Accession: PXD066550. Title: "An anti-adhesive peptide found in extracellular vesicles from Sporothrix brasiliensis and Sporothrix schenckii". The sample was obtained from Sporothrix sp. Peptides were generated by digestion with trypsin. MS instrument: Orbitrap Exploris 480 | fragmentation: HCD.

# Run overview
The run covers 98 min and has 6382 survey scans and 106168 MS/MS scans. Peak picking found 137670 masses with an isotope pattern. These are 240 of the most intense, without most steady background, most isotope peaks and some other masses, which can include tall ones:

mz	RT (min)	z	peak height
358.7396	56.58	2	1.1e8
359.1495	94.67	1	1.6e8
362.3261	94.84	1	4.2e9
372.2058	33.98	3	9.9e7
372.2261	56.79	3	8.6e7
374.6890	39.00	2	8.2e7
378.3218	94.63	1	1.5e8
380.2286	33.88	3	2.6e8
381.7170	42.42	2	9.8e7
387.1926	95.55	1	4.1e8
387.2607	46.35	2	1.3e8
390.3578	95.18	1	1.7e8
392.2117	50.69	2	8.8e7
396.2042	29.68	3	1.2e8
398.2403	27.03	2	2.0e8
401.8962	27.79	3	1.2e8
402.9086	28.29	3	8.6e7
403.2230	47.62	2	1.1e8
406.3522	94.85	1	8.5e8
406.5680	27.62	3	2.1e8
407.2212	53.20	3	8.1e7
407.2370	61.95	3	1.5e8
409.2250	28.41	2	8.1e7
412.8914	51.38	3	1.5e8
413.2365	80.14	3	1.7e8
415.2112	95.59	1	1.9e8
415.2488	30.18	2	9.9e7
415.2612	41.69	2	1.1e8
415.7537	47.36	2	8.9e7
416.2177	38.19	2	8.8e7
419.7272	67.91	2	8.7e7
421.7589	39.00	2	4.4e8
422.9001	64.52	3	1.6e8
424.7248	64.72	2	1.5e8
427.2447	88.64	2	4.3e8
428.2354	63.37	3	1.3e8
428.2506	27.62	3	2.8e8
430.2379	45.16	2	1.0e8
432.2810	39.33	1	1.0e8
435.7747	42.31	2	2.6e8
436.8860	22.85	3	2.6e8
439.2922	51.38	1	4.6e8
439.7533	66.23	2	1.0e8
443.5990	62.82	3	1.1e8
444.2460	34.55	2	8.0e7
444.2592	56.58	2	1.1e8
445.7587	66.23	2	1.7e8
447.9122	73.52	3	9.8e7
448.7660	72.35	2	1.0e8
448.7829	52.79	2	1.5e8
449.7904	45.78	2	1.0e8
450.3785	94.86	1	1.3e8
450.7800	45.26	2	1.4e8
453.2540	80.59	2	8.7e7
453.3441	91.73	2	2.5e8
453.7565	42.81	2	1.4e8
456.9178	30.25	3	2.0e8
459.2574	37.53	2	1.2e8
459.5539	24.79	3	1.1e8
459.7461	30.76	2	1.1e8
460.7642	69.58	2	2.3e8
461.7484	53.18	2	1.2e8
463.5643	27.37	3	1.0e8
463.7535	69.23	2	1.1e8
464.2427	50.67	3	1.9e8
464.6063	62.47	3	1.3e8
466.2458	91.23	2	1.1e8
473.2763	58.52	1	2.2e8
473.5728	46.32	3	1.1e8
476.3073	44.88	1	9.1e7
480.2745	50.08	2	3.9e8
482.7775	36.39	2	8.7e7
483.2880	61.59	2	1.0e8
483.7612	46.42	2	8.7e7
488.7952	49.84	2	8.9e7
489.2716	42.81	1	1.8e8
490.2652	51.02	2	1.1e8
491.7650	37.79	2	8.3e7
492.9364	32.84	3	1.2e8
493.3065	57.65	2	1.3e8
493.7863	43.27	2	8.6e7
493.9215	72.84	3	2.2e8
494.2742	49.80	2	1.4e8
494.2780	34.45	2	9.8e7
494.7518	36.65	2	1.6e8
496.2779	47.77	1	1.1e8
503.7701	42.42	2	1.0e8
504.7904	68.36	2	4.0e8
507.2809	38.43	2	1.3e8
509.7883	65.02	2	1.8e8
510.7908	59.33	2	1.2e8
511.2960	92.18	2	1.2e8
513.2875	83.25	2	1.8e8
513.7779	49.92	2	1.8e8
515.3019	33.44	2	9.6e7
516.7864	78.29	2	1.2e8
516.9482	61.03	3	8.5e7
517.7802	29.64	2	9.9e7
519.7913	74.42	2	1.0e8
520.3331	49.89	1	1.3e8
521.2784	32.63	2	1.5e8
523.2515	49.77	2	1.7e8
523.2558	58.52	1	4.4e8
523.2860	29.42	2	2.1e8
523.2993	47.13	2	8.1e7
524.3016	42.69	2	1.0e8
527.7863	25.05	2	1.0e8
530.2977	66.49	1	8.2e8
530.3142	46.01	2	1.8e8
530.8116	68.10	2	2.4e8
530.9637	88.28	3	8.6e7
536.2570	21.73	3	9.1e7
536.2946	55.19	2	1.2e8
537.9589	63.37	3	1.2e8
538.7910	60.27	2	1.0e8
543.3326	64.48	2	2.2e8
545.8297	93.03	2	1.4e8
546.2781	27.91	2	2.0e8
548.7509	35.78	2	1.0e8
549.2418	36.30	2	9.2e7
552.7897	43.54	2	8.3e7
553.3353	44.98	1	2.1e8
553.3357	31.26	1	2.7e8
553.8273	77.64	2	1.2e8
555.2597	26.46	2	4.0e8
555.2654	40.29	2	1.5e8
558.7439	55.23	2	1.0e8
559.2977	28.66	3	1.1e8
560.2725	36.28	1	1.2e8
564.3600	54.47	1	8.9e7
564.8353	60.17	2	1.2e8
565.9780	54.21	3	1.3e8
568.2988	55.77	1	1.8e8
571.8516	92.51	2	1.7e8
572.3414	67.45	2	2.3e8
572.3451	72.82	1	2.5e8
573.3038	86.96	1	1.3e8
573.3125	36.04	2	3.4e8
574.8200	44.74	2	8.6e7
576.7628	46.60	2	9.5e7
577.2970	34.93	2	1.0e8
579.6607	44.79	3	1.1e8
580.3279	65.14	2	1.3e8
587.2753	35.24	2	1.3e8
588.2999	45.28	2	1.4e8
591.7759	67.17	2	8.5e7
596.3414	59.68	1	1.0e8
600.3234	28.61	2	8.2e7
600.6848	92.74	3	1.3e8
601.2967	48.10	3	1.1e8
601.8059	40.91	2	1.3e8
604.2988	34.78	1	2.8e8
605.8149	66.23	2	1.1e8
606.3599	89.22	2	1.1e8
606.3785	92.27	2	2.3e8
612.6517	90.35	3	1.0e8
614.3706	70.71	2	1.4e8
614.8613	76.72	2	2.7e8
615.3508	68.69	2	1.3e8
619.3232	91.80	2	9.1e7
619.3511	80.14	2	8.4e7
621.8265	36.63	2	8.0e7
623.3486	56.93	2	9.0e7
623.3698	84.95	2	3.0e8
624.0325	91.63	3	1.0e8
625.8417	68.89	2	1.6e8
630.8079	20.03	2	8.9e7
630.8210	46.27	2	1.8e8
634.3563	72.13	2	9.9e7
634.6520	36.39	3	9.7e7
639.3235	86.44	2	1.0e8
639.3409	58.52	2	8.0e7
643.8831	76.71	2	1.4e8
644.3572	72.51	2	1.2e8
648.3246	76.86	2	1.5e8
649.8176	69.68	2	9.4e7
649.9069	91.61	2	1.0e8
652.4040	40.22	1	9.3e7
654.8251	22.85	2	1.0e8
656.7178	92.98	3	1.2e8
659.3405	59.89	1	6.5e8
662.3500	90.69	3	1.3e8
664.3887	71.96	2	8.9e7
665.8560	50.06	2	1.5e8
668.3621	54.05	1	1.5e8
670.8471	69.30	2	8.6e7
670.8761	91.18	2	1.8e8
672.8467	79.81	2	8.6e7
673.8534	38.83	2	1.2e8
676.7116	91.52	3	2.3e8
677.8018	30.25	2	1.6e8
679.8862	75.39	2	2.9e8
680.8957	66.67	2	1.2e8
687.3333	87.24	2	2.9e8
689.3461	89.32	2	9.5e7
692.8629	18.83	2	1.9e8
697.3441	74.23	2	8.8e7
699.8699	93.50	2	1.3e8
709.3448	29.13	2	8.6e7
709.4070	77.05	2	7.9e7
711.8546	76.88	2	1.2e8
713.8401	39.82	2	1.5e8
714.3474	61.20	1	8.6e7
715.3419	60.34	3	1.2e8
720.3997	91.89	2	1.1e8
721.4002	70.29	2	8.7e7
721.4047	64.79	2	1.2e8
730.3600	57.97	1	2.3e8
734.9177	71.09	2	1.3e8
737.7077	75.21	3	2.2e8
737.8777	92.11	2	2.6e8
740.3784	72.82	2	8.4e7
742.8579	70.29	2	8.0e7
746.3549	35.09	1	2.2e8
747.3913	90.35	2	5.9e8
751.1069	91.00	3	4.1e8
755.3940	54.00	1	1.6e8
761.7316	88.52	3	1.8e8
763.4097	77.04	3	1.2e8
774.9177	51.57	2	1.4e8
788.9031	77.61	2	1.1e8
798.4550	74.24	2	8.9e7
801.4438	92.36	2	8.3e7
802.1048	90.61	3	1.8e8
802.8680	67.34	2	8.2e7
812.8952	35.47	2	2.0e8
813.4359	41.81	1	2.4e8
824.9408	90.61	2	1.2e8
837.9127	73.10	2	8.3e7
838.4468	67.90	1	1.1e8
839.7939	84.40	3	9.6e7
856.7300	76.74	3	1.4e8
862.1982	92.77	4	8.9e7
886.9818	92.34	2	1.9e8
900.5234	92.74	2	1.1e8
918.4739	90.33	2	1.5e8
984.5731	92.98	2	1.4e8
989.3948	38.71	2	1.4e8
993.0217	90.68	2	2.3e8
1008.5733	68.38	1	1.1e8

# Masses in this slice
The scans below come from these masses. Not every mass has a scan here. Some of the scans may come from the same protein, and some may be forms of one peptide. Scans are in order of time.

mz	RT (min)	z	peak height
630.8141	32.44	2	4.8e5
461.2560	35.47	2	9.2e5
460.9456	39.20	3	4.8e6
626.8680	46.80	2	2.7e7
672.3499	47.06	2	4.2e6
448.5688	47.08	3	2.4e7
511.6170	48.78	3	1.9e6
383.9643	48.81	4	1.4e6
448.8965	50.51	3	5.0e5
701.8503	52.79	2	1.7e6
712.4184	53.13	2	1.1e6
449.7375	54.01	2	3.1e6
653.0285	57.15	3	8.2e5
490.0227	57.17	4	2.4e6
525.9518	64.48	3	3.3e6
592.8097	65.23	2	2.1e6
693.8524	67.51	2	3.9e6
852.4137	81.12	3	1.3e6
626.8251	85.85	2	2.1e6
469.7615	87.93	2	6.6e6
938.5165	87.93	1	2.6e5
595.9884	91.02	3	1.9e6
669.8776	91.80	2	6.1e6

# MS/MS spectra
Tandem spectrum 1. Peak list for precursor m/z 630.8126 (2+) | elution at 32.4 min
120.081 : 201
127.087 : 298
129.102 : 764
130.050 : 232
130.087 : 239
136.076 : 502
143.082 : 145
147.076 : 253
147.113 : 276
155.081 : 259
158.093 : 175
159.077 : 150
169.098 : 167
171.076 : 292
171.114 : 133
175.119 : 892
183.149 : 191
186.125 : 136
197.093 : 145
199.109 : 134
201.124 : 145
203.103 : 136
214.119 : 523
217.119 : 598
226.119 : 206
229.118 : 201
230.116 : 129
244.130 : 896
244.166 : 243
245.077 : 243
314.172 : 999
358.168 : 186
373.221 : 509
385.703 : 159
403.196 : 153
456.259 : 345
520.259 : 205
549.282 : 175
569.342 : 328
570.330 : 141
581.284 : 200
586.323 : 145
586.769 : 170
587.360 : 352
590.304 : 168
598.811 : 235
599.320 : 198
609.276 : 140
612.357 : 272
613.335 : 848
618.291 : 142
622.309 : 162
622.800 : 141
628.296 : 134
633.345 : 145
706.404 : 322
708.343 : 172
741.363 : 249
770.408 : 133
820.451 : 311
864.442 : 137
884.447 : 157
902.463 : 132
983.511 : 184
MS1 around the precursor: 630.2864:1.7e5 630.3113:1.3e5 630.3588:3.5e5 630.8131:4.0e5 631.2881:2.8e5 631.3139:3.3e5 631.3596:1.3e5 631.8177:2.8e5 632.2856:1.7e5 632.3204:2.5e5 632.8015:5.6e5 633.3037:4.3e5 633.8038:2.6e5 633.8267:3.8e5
Leading candidate: VNYNHLM[Oxidation]PTR
Assignment confidence: 0.99
Protein: 60S ribosomal protein L27B (RPL27B, A0ABP0CVC5, Sporothrix eucalyptigena)
Fragment assignments: imm Y 136.076, y1-NH3 158.093, y1 175.119, a2 186.125, b2-NH3 197.093, b2 214.119, y3 373.221, y6++ 385.703, y4-CH4SO 456.259, y4 520.259, y9-CH4SO++ 549.282, y5-CH4SO 569.342, y9++ 581.284, precursor-NH3++ 622.309, b5 628.296, y5 633.345, y6-CH4SO 706.404, b6 741.363, y6 770.408, y7-CH4SO 820.451, y7 884.447, y8-CH4SO 983.511

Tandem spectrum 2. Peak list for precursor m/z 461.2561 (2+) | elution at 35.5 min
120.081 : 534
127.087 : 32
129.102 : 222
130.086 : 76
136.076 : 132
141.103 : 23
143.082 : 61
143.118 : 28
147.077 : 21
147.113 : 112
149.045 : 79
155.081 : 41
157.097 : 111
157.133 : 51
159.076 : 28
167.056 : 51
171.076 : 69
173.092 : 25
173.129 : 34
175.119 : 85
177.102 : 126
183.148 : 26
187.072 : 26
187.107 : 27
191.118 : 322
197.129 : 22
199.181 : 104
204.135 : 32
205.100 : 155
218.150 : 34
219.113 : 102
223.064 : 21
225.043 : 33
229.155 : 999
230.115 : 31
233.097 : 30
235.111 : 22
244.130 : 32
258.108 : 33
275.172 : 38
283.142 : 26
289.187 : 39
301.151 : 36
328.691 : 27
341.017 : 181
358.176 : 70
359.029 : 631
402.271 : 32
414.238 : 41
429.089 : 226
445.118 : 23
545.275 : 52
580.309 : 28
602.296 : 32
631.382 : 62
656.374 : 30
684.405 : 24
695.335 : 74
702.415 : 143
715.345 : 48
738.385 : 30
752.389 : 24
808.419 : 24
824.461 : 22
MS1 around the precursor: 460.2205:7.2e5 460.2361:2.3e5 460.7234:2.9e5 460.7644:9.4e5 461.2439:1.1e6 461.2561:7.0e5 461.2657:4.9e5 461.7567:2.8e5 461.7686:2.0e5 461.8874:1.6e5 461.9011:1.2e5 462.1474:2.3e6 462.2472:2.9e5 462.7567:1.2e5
Leading candidate: LLDAAYAGK
Assignment confidence: 0.90
Protein: Serine/threonine-protein phosphatase (pzh1, A0ABP0AQW5, Sporothrix eucalyptigena)
Fragment assignments: y1-H2O 129.102, y1-NH3 130.086, imm Y 136.076, y1 147.113, y2-NH3 187.107, a2 199.181, y2 204.135, y3 275.172, y6 580.309, y7 695.335, y8 808.419

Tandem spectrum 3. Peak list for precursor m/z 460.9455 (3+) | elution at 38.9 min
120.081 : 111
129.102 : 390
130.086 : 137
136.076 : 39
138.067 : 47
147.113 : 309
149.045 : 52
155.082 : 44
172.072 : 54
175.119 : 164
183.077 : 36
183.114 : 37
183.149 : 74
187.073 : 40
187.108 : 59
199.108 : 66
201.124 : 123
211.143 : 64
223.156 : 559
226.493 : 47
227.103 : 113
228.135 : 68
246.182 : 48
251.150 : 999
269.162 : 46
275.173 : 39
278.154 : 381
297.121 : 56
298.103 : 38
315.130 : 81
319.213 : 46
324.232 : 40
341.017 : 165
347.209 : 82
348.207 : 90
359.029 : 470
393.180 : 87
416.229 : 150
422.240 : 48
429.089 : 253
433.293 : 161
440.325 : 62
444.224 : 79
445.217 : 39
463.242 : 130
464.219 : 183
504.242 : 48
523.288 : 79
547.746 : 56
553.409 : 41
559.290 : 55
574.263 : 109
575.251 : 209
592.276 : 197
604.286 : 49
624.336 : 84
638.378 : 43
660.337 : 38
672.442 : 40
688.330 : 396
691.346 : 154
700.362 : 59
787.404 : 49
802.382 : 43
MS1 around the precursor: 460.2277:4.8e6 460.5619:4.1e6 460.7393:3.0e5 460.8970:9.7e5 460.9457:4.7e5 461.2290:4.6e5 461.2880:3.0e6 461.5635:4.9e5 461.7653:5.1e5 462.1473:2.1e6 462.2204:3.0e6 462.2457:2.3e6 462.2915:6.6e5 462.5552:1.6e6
Leading candidate: KVVIIQPVDAGNK
Assignment confidence: 0.70
Other contenders: none of these, probability 0.30
Protein: 60S ribosomal protein L27B (RPL27B, A0ABP0CVC5, Sporothrix eucalyptigena), if the peptide is right
Fragment assignments: y1-H2O 129.102, y1-NH3 130.086, y1 147.113, b2-NH3 211.143, b4 440.325, y5 504.242, b5 553.409, y7 700.362
Probable co-eluting peptide: KFADPEVQADMK (3+), giving y2 278.154, b3 347.209, y3 393.180, y4 464.219, b5 559.290, y5 592.276, b6 688.330, y6 691.346, b7 787.404

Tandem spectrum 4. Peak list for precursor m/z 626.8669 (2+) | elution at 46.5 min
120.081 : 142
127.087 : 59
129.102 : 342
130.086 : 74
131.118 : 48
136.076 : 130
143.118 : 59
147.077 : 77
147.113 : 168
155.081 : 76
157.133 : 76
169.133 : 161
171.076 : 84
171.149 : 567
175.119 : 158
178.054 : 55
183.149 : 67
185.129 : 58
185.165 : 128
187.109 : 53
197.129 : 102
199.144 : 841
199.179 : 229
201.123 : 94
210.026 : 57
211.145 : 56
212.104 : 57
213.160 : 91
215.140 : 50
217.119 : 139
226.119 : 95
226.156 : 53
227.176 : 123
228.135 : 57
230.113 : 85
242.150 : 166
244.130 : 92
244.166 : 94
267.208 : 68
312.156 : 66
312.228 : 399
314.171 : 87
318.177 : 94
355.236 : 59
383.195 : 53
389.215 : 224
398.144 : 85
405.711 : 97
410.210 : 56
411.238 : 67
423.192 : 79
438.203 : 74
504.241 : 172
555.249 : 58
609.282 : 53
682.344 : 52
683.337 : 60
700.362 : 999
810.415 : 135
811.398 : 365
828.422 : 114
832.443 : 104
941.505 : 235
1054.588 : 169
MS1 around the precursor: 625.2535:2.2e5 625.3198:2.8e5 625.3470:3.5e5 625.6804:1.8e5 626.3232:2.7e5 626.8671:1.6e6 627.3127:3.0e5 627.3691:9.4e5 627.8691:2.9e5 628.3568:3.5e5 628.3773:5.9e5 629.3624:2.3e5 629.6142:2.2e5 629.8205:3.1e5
Leading candidate: VVIIQPVDAGNK
Assignment confidence: 0.99
Protein: 60S ribosomal protein L27B (RPL27B, A0ABP0CVC5, Sporothrix eucalyptigena)
Fragment assignments: y1-H2O 129.102, y1-NH3 130.086, y1 147.113, internal PV-CO 169.133, a2 171.149, internal VI-CO 185.165, internal PV 197.129, b2 199.144, internal II-CO 199.179, internal VI 213.160, internal QP 226.119, internal II 227.176, internal IQ 242.150, y2-NH3 244.130, internal PVD 312.156, b3 312.228, y3 318.177, internal IIQ 355.236, internal PVDA 383.195, y4 389.215, y8-H2O++ 405.711, y5 504.241, y7-NH3 683.337, y7 700.362, y8-H2O 810.415, y8-NH3 811.398, y8 828.422, y9 941.505, y10 1054.588

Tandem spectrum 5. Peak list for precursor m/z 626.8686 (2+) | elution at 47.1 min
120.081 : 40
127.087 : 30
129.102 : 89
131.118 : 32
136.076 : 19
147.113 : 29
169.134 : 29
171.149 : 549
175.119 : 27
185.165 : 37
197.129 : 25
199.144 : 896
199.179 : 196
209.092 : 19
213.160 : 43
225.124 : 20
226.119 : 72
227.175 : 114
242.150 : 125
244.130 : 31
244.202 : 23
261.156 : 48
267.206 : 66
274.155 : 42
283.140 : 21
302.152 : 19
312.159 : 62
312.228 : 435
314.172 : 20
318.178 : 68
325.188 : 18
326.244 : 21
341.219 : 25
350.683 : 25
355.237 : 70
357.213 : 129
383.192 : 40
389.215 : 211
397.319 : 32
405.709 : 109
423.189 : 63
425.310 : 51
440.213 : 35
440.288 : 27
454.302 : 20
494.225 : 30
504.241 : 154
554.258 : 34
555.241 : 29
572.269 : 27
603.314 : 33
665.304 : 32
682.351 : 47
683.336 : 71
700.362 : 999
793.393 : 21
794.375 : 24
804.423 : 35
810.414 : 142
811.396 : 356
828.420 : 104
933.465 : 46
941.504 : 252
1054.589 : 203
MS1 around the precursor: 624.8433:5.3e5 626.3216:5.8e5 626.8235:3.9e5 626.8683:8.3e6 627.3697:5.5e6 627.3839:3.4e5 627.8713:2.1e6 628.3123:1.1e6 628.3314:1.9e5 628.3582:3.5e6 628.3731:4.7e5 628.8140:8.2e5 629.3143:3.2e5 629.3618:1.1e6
The same precursor as scan 4. The peaks in common include scan 4's y1, y3, y4, y5, y7, y8, y9 and y10.
Leading candidate: VVIIQPVDAGNK
Assignment confidence: 0.99
Protein: 60S ribosomal protein L27B (RPL27B, A0ABP0CVC5, Sporothrix eucalyptigena)
Fragment assignments: y1-H2O 129.102, y1 147.113, internal PV-CO 169.134, a2 171.149, internal VI-CO 185.165, internal PV 197.129, b2 199.144, internal II-CO 199.179, internal VI 213.160, internal QP 226.119, internal II 227.175, internal IQ 242.150, y2-NH3 244.130, y2 261.156, b3 312.228, y3 318.178, internal QPV 325.188, internal VII 326.244, y7++ 350.683, internal IIQ 355.237, internal PVDA 383.192, y4 389.215, a4 397.319, y8-H2O++ 405.709, b4 425.310, internal QPVD 440.213, internal VIIQ 454.302, y5 504.241, internal PVDAGN 554.258, y6 603.314, y7-H2O 682.351, y7-NH3 683.336, y7 700.362, y8-H2O 810.414, y8-NH3 811.396, y8 828.420, y9 941.504, y10 1054.589

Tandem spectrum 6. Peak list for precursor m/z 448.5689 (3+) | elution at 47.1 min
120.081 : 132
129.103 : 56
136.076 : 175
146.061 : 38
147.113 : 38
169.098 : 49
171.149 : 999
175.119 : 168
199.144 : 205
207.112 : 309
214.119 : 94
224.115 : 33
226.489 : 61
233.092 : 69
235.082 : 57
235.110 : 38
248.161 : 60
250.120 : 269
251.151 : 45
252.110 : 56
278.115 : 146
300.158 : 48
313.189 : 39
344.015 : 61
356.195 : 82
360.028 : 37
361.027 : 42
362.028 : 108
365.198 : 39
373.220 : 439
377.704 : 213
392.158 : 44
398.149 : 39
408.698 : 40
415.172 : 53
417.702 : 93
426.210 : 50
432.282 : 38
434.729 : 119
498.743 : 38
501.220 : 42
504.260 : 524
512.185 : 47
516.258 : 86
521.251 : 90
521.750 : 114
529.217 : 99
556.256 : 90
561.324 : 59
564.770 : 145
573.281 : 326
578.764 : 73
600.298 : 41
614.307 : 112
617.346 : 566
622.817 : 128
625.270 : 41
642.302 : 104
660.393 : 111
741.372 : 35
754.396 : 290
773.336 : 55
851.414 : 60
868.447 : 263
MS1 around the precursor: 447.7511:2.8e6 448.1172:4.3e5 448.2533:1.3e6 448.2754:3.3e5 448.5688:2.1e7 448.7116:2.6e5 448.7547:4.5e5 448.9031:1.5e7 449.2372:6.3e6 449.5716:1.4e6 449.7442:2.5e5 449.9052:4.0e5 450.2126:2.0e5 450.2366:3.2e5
Compared with scan 1, the neutral mass is about 83.07 Da heavier. Shared peaks include scan 1's y1 and y3. Moved by the same mass, divided by the ion's charge: that scan's y9++ to 622.817 (y10++ here).
Leading candidate: VVNYNHLMPTR
Assignment confidence: 0.99
Protein: 60S ribosomal protein L27B (RPL27B, A0ABP0CVC5, Sporothrix eucalyptigena)
Fragment assignments: imm Y 136.076, a2 171.149, y1 175.119, b2 199.144, internal VN 214.119, internal NH-CO 224.115, internal NY-CO 250.120, internal HL 251.151, internal NH 252.110, internal NY 278.115, b3 313.189, y3-NH3 356.195, y3 373.220, y6++ 377.704, internal NYN 392.158, internal YNH 415.172, y7-NH3++ 426.210, y7++ 434.729, y4 504.260, y8++ 516.258, internal NYNH 529.217, y9-NH3++ 564.770, y9++ 573.281, y10-NH3++ 614.307, y5 617.346, y10++ 622.817, y6 754.396, y7-NH3 851.414, y7 868.447

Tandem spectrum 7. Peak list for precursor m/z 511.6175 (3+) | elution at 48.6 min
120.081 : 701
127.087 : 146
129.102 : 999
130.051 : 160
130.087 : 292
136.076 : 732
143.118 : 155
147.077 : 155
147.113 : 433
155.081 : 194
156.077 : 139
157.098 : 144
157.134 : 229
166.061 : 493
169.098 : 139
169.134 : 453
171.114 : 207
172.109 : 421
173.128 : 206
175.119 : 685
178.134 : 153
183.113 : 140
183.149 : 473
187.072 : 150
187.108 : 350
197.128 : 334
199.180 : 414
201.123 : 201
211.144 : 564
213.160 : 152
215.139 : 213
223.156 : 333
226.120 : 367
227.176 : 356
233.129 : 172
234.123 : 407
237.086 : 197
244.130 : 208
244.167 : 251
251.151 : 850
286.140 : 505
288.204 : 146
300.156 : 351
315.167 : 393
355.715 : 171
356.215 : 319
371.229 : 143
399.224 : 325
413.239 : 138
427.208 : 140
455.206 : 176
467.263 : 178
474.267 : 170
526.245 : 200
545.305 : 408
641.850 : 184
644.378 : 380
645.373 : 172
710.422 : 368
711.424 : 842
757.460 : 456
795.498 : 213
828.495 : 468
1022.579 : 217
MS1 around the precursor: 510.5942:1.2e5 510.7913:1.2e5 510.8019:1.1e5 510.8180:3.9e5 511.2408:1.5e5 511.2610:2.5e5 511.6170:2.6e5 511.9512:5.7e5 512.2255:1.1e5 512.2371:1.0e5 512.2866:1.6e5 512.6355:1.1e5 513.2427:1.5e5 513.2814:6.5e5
Leading candidate: LHPYGHALVAGIER
Assignment confidence: 0.99
Protein: 60S ribosomal protein L27B (RPL27B, A0ABP0CVC5, Sporothrix eucalyptigena)
Fragment assignments: imm Y 136.076, y1 175.119, a2 223.156, b2 251.151, internal GIE 300.156, internal HPYG 455.206, y4 474.267, internal PYGHA 526.245, y5 545.305, y12++ 641.850, y6 644.378, y7 757.460, y8 828.495, y10 1022.579

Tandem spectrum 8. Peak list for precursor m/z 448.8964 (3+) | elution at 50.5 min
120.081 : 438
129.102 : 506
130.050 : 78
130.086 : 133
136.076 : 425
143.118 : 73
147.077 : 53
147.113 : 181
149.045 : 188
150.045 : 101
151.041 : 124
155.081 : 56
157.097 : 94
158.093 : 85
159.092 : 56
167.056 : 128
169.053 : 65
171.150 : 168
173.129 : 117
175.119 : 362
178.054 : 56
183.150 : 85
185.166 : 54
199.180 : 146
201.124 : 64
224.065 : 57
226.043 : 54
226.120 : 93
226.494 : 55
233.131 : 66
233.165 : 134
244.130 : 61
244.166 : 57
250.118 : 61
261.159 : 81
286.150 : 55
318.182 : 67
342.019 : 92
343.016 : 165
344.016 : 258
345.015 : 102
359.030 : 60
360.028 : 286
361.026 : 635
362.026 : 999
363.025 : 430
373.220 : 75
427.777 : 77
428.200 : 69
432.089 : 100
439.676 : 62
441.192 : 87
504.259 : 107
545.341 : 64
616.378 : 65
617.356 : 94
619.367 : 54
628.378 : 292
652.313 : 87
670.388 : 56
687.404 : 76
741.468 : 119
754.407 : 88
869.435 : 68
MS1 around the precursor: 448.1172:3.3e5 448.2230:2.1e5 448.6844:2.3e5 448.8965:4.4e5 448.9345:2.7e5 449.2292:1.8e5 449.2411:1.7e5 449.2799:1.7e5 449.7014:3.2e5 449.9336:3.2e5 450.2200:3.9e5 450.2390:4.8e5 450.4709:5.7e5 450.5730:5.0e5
Against scan 6, this peptide measures about 0.98 Da heavier. Shared peaks include that scan's y1, y3, y4, y5 and y6. Shifted by that mass: that scan's y7 to 869.435.
Leading candidate: VVNYN[Deamidated]HLMPTR
Assignment confidence: 0.75
Other contenders: VVN[Deamidated]YNHLMPTR, probability 0.10; none of these, probability 0.15
These differ only in where the modification sits.
Protein: 60S ribosomal protein L27B (RPL27B, A0ABP0CVC5, Sporothrix eucalyptigena)
Fragment assignments (top candidate): imm Y 136.076, y1-NH3 158.093, a2 171.150, y1 175.119, y3 373.220, y4 504.259, y5 617.356, y6 754.407, y7 869.435

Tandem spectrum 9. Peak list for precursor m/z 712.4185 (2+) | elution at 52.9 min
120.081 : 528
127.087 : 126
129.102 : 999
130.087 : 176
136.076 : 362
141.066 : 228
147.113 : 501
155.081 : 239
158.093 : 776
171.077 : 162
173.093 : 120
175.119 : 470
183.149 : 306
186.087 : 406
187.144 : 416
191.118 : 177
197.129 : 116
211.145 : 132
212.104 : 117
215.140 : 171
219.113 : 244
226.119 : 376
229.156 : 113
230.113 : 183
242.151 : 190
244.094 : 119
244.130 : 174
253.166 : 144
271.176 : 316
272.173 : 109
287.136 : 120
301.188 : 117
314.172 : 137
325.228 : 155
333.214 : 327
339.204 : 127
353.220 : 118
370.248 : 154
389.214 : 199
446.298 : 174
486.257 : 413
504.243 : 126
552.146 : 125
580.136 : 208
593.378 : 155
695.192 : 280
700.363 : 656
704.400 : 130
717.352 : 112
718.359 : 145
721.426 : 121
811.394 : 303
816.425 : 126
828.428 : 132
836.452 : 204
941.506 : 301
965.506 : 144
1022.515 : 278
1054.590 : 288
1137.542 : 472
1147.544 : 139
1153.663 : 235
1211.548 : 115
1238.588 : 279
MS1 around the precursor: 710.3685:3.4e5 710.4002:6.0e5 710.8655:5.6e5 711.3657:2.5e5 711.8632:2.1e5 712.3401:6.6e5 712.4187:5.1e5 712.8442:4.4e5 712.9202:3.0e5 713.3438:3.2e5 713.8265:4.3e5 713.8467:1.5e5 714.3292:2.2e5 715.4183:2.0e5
Relative to scan 5, the neutral mass is about 171.10 Da heavier. The peaks in common include scan 5's y1, y4, y5, y7, y8, y9 and y10. Shifted by that mass: scan 5's b2 to 370.248 (b3 here).
Leading candidate: K[Carbamyl]VVIIQPVDAGNK
Assignment confidence: 0.75
Other contenders: [Carbamyl]-KVVIIQPVDAGNK, probability 0.10; none of these, probability 0.15
These differ only in where the modification sits.
Protein: 60S ribosomal protein L27B (RPL27B, A0ABP0CVC5, Sporothrix eucalyptigena)
Fragment assignments (top candidate): y1-H2O 129.102, y1-NH3 130.087, y1 147.113, internal DAG 244.094, y2-NH3 244.130, b2-H2O 253.166, b2 271.176, internal IQP 339.204, b3-NH3 353.220, b3 370.248, y4 389.214, y5 504.243, y7 700.363, y8-NH3 811.394, y8 828.428, y9 941.506, y10 1054.590, y11 1153.663

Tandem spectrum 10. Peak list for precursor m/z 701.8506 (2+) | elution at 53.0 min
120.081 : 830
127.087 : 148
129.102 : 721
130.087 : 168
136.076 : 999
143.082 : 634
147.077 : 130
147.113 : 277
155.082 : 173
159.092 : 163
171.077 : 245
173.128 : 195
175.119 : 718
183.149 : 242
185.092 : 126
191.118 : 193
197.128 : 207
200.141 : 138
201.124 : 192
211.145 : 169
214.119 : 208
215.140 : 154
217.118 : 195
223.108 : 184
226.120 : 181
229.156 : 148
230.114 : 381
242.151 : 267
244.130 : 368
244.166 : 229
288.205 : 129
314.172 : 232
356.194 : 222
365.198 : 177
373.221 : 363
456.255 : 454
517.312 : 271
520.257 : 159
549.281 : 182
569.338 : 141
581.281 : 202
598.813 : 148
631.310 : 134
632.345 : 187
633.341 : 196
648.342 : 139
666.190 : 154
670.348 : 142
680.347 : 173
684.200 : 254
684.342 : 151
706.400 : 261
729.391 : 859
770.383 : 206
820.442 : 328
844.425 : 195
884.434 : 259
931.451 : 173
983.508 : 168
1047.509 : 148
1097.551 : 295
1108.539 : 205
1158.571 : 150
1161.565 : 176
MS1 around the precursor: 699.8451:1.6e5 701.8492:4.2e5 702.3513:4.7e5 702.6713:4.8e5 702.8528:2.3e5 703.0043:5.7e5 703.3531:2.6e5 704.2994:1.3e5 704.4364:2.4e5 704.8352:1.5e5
Against scan 1, the neutral mass is about 142.08 Da heavier. The peaks in common include scan 1's y1, y3, y4, y5, y7 and y9++. Moved by the same mass: that scan's b2 to 356.194 (b3 here).
Leading candidate: [Carbamyl]-VVNYNHLM[Oxidation]PTR
Assignment confidence: 0.90
Protein: 60S ribosomal protein L27B (RPL27B, A0ABP0CVC5, Sporothrix eucalyptigena)
Fragment assignments: imm Y 136.076, b1 143.082, y1 175.119, b2 242.151, b3 356.194, y3 373.221, y4-CH4SO 456.255, y4 520.257, y9-CH4SO++ 549.281, y5-CH4SO 569.338, y9++ 581.281, y5 633.341, y6-CH4SO 706.400, y7-CH4SO 820.442, y7 884.434, y8-CH4SO 983.508, y8 1047.509, y9-CH4SO 1097.551, y9 1161.565

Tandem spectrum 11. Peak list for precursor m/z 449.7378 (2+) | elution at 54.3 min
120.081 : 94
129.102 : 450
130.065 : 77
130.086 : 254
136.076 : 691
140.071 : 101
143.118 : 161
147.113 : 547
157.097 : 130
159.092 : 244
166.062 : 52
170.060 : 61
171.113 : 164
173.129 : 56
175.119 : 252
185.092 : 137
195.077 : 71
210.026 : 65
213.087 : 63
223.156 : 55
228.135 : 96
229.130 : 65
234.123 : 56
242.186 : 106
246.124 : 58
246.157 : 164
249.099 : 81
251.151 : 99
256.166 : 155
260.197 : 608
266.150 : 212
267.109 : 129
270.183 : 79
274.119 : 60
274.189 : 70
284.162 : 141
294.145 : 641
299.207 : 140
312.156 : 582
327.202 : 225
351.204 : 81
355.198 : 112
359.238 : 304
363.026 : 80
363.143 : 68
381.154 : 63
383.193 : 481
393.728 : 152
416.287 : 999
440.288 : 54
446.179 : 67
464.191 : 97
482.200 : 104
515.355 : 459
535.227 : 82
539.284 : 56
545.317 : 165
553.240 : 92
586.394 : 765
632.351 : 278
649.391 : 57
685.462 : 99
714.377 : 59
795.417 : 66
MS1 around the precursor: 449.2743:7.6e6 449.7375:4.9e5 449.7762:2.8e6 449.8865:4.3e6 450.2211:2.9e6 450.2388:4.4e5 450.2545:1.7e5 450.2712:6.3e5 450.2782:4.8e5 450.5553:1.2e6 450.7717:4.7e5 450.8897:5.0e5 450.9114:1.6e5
Leading candidate: none found

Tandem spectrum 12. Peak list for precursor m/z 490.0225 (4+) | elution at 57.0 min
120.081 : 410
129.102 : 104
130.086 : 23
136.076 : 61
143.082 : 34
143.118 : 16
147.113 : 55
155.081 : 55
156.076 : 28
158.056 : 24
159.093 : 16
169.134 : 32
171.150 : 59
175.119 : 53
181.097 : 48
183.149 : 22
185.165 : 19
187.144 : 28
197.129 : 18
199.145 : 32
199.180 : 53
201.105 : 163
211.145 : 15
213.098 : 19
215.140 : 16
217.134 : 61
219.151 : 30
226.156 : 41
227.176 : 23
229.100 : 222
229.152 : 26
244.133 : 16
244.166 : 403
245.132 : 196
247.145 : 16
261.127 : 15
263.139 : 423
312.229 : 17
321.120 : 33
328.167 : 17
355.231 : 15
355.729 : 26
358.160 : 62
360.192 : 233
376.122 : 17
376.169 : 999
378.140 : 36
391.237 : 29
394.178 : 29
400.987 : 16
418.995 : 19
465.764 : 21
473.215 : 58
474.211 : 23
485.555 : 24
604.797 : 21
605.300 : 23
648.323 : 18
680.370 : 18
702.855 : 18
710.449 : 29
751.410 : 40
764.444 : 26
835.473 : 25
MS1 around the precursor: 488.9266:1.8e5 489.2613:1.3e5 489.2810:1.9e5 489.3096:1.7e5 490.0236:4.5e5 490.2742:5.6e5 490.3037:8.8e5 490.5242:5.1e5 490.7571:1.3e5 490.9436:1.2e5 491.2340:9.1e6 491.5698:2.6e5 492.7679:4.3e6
Against scan 5, this peptide measures about 704.34 Da heavier. Recurring here: scan 5's b2 and b3. Moved by the same mass, divided by the ion's charge: that scan's y7++ to 702.855 (y13++ here).
Leading candidate: VVIIQPVDAGNKLHPYGH
Assignment confidence: 0.70
Other contenders: none of these, probability 0.30
Protein: 60S ribosomal protein L27B (RPL27B, A0ABP0CVC5, Sporothrix eucalyptigena), if the peptide is right
Fragment assignments: imm Y 136.076, y1 156.076, a2 171.150, b2 199.145, y2 213.098, b3 312.229, y4 473.215, y11++ 604.797, y11++ isotope 605.300, y13++ 702.855

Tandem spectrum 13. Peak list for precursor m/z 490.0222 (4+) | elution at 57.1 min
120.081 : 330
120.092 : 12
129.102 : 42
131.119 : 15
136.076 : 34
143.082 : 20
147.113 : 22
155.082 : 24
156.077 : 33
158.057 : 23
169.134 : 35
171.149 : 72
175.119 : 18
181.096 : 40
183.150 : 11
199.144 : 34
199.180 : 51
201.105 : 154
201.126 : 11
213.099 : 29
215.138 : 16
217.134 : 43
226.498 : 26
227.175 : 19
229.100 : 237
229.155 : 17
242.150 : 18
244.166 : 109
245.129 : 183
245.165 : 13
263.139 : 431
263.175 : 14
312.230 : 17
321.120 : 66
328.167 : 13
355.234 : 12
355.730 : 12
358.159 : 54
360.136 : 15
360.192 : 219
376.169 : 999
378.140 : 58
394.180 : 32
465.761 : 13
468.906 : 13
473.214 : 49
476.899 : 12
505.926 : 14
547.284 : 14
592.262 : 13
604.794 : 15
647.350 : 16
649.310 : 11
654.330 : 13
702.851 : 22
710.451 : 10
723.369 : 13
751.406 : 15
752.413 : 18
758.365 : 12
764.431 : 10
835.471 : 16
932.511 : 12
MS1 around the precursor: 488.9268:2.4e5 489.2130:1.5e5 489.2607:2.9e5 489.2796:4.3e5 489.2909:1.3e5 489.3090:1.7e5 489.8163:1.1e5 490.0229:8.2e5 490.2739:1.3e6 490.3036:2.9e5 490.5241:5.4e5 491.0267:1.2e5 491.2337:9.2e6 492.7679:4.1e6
Against scan 5, this peptide measures about 704.34 Da heavier. The peaks in common include that scan's b2 and b3. Moved by the same mass, divided by the ion's charge: that scan's y7++ to 702.851 (y13++ here).
Leading candidate: VVIIQPVDAGNKLHPYGH
Assignment confidence: 0.99
Protein: 60S ribosomal protein L27B (RPL27B, A0ABP0CVC5, Sporothrix eucalyptigena)
Fragment assignments: imm Y 136.076, y1 156.077, a2 171.149, b2 199.144, y2 213.099, b3 312.230, internal IIQ 355.234, y3 376.169, y13+++ 468.906, y4 473.214, y10++ 547.284, y11++ 604.794, y12++ 654.330, y13++ 702.851, y6 723.369, y14-NH3++ 758.365

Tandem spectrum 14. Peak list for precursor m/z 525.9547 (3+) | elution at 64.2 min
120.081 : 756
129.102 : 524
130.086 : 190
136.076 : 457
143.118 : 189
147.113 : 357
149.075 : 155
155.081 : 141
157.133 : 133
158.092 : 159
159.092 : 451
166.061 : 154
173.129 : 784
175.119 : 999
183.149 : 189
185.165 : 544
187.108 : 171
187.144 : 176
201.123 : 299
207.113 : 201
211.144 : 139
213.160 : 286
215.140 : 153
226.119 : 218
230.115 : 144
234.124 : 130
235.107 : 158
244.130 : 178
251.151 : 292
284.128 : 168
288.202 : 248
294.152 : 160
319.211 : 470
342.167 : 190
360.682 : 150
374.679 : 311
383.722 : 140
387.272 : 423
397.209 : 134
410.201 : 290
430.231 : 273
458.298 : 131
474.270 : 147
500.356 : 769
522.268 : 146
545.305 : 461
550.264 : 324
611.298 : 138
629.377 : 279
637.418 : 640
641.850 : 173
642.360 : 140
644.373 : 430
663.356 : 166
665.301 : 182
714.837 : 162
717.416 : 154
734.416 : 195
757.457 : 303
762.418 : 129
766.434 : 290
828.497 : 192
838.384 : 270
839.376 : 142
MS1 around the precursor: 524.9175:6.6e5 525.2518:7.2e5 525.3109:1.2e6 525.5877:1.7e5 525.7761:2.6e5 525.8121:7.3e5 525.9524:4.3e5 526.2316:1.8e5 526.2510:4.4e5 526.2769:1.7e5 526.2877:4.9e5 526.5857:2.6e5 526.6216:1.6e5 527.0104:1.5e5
Leading candidate: [Carbamyl]-LHPYGHALVAGIER
Assignment confidence: 0.30
Other contenders: none of these, probability 0.70
Protein: 60S ribosomal protein L27B (RPL27B, A0ABP0CVC5, Sporothrix eucalyptigena), if the peptide is right
Fragment assignments: a1 129.102, imm Y 136.076, y1-NH3 158.092, y1 175.119, b2 294.152, b6++ 374.679, b7++ 410.201, y4 474.270, y5 545.305, b5 611.298, y12++ 641.850, y6 644.373, y7 757.457, y8 828.497

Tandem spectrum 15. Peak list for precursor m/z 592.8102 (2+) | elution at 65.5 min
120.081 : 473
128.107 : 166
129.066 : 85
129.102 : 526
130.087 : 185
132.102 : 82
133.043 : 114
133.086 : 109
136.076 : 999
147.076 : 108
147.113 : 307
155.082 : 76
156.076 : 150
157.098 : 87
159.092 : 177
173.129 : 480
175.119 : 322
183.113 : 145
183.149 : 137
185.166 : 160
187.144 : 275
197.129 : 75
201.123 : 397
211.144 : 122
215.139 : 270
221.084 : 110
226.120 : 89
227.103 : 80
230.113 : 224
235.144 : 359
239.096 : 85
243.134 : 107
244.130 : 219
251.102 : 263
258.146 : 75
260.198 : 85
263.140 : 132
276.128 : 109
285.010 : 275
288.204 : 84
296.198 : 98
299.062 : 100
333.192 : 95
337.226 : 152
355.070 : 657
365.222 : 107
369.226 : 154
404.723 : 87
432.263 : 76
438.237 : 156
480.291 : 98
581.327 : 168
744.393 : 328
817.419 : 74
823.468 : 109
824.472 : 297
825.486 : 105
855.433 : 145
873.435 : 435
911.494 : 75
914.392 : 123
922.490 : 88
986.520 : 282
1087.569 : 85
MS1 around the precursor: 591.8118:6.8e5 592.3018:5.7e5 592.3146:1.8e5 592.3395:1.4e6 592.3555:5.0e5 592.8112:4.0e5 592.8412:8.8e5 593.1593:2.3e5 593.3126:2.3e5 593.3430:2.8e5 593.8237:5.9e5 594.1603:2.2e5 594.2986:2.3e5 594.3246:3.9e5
Leading candidate: YVQQFSVWK
Assignment confidence: 0.95
Protein: NADH-ubiquinone oxidoreductase 30.4 kDa subunit, mitochondrial (ALI1, A0ABP0DDX9, Sporothrix epigloea)
Fragment assignments: imm F 120.081, y1-H2O 129.102, y1-NH3 130.087, imm Y 136.076, y1 147.113, imm W 159.092, a2 235.144, b2 263.140, y2 333.192, y3 432.263, y7 922.490

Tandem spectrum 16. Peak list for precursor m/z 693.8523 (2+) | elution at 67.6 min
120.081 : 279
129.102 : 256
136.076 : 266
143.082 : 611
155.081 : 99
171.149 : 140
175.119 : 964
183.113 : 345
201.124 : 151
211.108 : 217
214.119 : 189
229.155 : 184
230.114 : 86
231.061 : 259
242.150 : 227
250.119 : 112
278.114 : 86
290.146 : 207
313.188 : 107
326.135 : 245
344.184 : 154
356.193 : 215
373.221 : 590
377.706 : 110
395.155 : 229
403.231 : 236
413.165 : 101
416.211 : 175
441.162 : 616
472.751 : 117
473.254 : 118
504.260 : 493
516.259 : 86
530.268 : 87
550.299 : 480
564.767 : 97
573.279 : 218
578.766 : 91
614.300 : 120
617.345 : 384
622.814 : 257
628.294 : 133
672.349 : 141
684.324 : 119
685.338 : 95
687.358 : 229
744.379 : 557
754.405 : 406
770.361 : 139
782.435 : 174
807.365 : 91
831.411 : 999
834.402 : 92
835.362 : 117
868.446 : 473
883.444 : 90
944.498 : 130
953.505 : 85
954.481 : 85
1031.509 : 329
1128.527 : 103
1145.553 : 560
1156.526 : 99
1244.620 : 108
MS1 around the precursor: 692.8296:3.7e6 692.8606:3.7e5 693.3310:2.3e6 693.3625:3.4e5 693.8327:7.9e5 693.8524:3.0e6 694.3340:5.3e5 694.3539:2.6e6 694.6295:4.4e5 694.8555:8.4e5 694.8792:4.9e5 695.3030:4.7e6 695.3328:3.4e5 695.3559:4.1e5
Against scan 10, the neutral mass is about 16.00 Da lighter. Shared peaks include that scan's b1, b2, b3, y1 and y3. Shifted by that mass: scan 10's y4 to 504.260, y5 to 617.345, y7 to 868.446, y8 to 1031.509, y9 to 1145.553.
Leading candidate: [Carbamyl]-VVNYNHLMPTR
Assignment confidence: 0.90
Protein: 60S ribosomal protein L27B (RPL27B, A0ABP0CVC5, Sporothrix eucalyptigena)
Fragment assignments: imm Y 136.076, b1 143.082, y1 175.119, internal VN 214.119, b2 242.150, internal NY-CO 250.119, internal NY 278.114, b3 356.193, y3 373.221, y6++ 377.706, y4 504.260, y8++ 516.259, y9-NH3++ 564.767, y9++ 573.279, y10-NH3++ 614.300, y5 617.345, y10++ 622.814, precursor-NH3++ 685.338, y6 754.405, b6 770.361, y7 868.446, b7 883.444, y8 1031.509, y9-NH3 1128.527, y9 1145.553, y10 1244.620

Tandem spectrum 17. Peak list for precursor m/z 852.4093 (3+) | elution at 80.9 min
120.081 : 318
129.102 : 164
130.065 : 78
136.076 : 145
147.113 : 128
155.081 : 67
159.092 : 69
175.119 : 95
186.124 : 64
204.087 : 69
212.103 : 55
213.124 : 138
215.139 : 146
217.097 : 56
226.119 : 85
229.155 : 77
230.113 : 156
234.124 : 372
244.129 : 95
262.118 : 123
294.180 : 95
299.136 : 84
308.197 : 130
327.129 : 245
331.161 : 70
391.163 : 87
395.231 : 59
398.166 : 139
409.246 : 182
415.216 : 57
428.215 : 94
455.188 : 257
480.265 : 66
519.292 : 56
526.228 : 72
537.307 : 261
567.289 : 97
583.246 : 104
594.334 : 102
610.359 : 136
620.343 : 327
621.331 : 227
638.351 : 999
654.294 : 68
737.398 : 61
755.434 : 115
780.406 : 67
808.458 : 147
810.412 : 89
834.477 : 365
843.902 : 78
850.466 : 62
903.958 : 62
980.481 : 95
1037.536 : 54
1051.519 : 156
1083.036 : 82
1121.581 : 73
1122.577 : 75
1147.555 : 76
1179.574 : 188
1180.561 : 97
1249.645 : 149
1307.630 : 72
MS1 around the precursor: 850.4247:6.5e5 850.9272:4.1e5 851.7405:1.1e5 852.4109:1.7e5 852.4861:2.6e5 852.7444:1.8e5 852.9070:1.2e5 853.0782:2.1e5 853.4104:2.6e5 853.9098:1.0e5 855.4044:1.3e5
Leading candidate: NFEGGSSAWEQVGAGLDKTPETFK
Assignment confidence: 0.90
Protein: NADH-ubiquinone oxidoreductase 30.4 kDa subunit, mitochondrial (ALI1, A0ABP0DDX9, Sporothrix epigloea)
Fragment assignments: imm F 120.081, y1-H2O 129.102, y1 147.113, imm W 159.092, a2 234.124, b2 262.118, y2 294.180, b3 391.163, y3 395.231, y5 621.331, y15++ 810.412, y7 850.466, y21++ 1083.036, y22++ 1147.555

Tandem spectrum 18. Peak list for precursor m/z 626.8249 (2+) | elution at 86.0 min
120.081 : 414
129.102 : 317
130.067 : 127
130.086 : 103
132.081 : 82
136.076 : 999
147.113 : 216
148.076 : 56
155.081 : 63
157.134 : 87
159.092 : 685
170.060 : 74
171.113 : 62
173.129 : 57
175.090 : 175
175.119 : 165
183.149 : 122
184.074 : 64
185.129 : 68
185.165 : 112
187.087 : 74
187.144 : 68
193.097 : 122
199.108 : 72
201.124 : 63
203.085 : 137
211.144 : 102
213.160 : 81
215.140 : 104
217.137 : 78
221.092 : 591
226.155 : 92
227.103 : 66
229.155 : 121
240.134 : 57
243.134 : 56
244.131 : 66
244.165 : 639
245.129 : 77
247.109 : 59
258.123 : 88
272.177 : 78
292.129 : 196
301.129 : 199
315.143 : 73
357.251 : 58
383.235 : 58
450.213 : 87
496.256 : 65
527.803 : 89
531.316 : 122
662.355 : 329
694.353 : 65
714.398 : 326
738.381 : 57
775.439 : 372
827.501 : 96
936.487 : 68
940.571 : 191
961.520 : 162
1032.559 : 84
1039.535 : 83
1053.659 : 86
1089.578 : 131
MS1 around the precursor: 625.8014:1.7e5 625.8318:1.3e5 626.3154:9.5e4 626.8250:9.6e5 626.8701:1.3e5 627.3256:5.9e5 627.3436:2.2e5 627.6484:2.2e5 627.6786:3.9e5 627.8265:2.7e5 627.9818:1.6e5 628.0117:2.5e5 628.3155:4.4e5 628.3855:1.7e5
Leading candidate: YGAWLMSSLPK
Assignment confidence: 0.99
Protein: NADH-ubiquinone oxidoreductase 30.4 kDa subunit, mitochondrial (ALI1, A0ABP0DDX9, Sporothrix epigloea)
Fragment assignments: y1-H2O 129.102, y1-NH3 130.086, imm Y 136.076, y1 147.113, imm W 159.092, internal SL-CO 173.129, internal LP-CO 183.149, a2 193.097, internal SL 201.124, b2-H2O 203.085, internal LP 211.144, b2 221.092, y2-H2O 226.155, y2 244.165, internal AW 258.123, b3 292.129, internal GAW 315.143, y3 357.251, y5 531.316, y6 662.355, y7 775.439, y8 961.520, y9 1032.559, y10 1089.578

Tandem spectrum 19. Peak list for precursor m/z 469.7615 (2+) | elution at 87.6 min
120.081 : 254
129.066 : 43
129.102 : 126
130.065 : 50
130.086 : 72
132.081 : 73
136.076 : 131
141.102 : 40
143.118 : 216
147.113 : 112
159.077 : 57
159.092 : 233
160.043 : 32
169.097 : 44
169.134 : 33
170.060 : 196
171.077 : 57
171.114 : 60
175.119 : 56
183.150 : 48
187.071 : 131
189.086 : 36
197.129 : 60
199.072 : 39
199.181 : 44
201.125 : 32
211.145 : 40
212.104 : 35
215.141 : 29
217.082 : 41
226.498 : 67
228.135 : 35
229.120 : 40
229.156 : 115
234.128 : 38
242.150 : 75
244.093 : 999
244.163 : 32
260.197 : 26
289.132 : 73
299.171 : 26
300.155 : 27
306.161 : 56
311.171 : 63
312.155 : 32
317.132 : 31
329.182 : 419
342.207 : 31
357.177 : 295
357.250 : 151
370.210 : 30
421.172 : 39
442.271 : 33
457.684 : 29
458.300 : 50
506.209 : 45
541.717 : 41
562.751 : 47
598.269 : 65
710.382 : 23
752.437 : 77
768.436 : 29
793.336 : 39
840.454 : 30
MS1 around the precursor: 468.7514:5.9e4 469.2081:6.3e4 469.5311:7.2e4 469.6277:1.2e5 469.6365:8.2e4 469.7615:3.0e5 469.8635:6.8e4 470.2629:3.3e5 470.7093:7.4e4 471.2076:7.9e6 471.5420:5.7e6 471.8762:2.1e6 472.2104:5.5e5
Leading candidate: WFFTPLK
Assignment confidence: 0.95
Protein: 60S ribosomal protein L27B (RPL27B, A0ABP0CVC5, Sporothrix eucalyptigena)
Fragment assignments: imm F 120.081, y1-H2O 129.102, y1-NH3 130.086, y1 147.113, imm W 159.092, y2 260.197, a2 306.161, y3 357.250, y4 458.300, y6 752.437

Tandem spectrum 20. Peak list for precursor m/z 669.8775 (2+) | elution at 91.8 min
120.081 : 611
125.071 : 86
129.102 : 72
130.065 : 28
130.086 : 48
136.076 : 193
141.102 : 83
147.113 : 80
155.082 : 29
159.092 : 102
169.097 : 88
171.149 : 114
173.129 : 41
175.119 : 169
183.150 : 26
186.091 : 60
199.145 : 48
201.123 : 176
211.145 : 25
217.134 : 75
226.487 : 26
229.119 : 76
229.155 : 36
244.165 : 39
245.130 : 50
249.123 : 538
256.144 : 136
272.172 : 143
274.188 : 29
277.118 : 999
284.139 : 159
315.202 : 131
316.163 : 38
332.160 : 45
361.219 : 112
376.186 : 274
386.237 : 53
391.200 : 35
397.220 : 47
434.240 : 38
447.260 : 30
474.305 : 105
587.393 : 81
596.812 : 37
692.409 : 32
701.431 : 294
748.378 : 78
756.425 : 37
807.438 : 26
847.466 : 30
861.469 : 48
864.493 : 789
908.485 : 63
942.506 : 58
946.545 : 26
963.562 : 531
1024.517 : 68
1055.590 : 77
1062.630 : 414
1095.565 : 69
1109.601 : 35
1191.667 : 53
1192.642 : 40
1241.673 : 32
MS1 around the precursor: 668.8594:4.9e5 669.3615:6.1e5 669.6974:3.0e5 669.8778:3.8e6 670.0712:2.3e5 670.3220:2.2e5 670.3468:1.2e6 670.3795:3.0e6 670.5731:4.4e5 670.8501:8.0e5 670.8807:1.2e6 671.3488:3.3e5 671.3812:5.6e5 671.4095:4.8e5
Leading candidate: FEVVYNLLSVR
Assignment confidence: 0.99
Protein: NADH-ubiquinone oxidoreductase 30.4 kDa subunit, mitochondrial (ALI1, A0ABP0DDX9, Sporothrix epigloea)
Fragment assignments: imm F 120.081, imm Y 136.076, internal VV-CO 171.149, internal LS-CO 173.129, y1 175.119, internal VV 199.145, internal LS 201.123, internal EV 229.119, a2 249.123, y2 274.188, b2 277.118, y3 361.219, b3 376.186, internal YNL 391.200, y4 474.305, y5 587.393, y6 701.431, y7-NH3 847.466, y7 864.493, y8-NH3 946.545, y8 963.562, y9 1062.630, y10 1191.667

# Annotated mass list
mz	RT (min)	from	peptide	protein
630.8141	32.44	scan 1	VNYNHLM[Oxidation]PTR	RPL27B
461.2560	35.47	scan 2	LLDAAYAGK	pzh1
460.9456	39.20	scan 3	KVVIIQPVDAGNK (uncertain)	RPL27B, if the peptide is right
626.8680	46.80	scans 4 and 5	VVIIQPVDAGNK	RPL27B
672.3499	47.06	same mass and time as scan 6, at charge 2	VVNYNHLMPTR	RPL27B
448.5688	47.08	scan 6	VVNYNHLMPTR	RPL27B
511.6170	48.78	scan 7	LHPYGHALVAGIER	RPL27B
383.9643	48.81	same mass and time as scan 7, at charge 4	LHPYGHALVAGIER	RPL27B
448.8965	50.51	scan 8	VVNYN[Deamidated]HLMPTR (site uncertain)	RPL27B
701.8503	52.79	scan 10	[Carbamyl]-VVNYNHLM[Oxidation]PTR	RPL27B
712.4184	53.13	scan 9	K[Carbamyl]VVIIQPVDAGNK (site uncertain)	RPL27B
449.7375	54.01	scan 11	unknown	-
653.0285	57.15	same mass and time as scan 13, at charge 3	VVIIQPVDAGNKLHPYGH	RPL27B
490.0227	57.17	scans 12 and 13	VVIIQPVDAGNKLHPYGH	RPL27B
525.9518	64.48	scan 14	[Carbamyl]-LHPYGHALVAGIER (only a guess)	RPL27B, if the peptide is right
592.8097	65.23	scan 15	YVQQFSVWK	ALI1
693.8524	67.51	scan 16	[Carbamyl]-VVNYNHLMPTR	RPL27B
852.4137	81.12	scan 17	NFEGGSSAWEQVGAGLDKTPETFK	ALI1
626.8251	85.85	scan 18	YGAWLMSSLPK	ALI1
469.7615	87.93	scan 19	WFFTPLK	RPL27B
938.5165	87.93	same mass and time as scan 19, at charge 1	WFFTPLK	RPL27B
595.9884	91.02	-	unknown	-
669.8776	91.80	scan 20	FEVVYNLLSVR	ALI1

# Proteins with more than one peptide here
- Scans 1, 4, 5, 6, 7, 8, 9, 10, 13, 16 and 19: 7 peptides of 60S ribosomal protein L27B (RPL27B, A0ABP0CVC5, Sporothrix eucalyptigena). These scans cover residues 21-47, 73-83 and 128-134 of its 135 residues. Scans 3, 12 and 14 may belong here too.
- Scans 15, 17, 18 and 20: 4 peptides of NADH-ubiquinone oxidoreductase 30.4 kDa subunit, mitochondrial (ALI1, A0ABP0DDX9, Sporothrix epigloea). These scans cover residues 95-114, 159-169 and 265-288 of its 303 residues.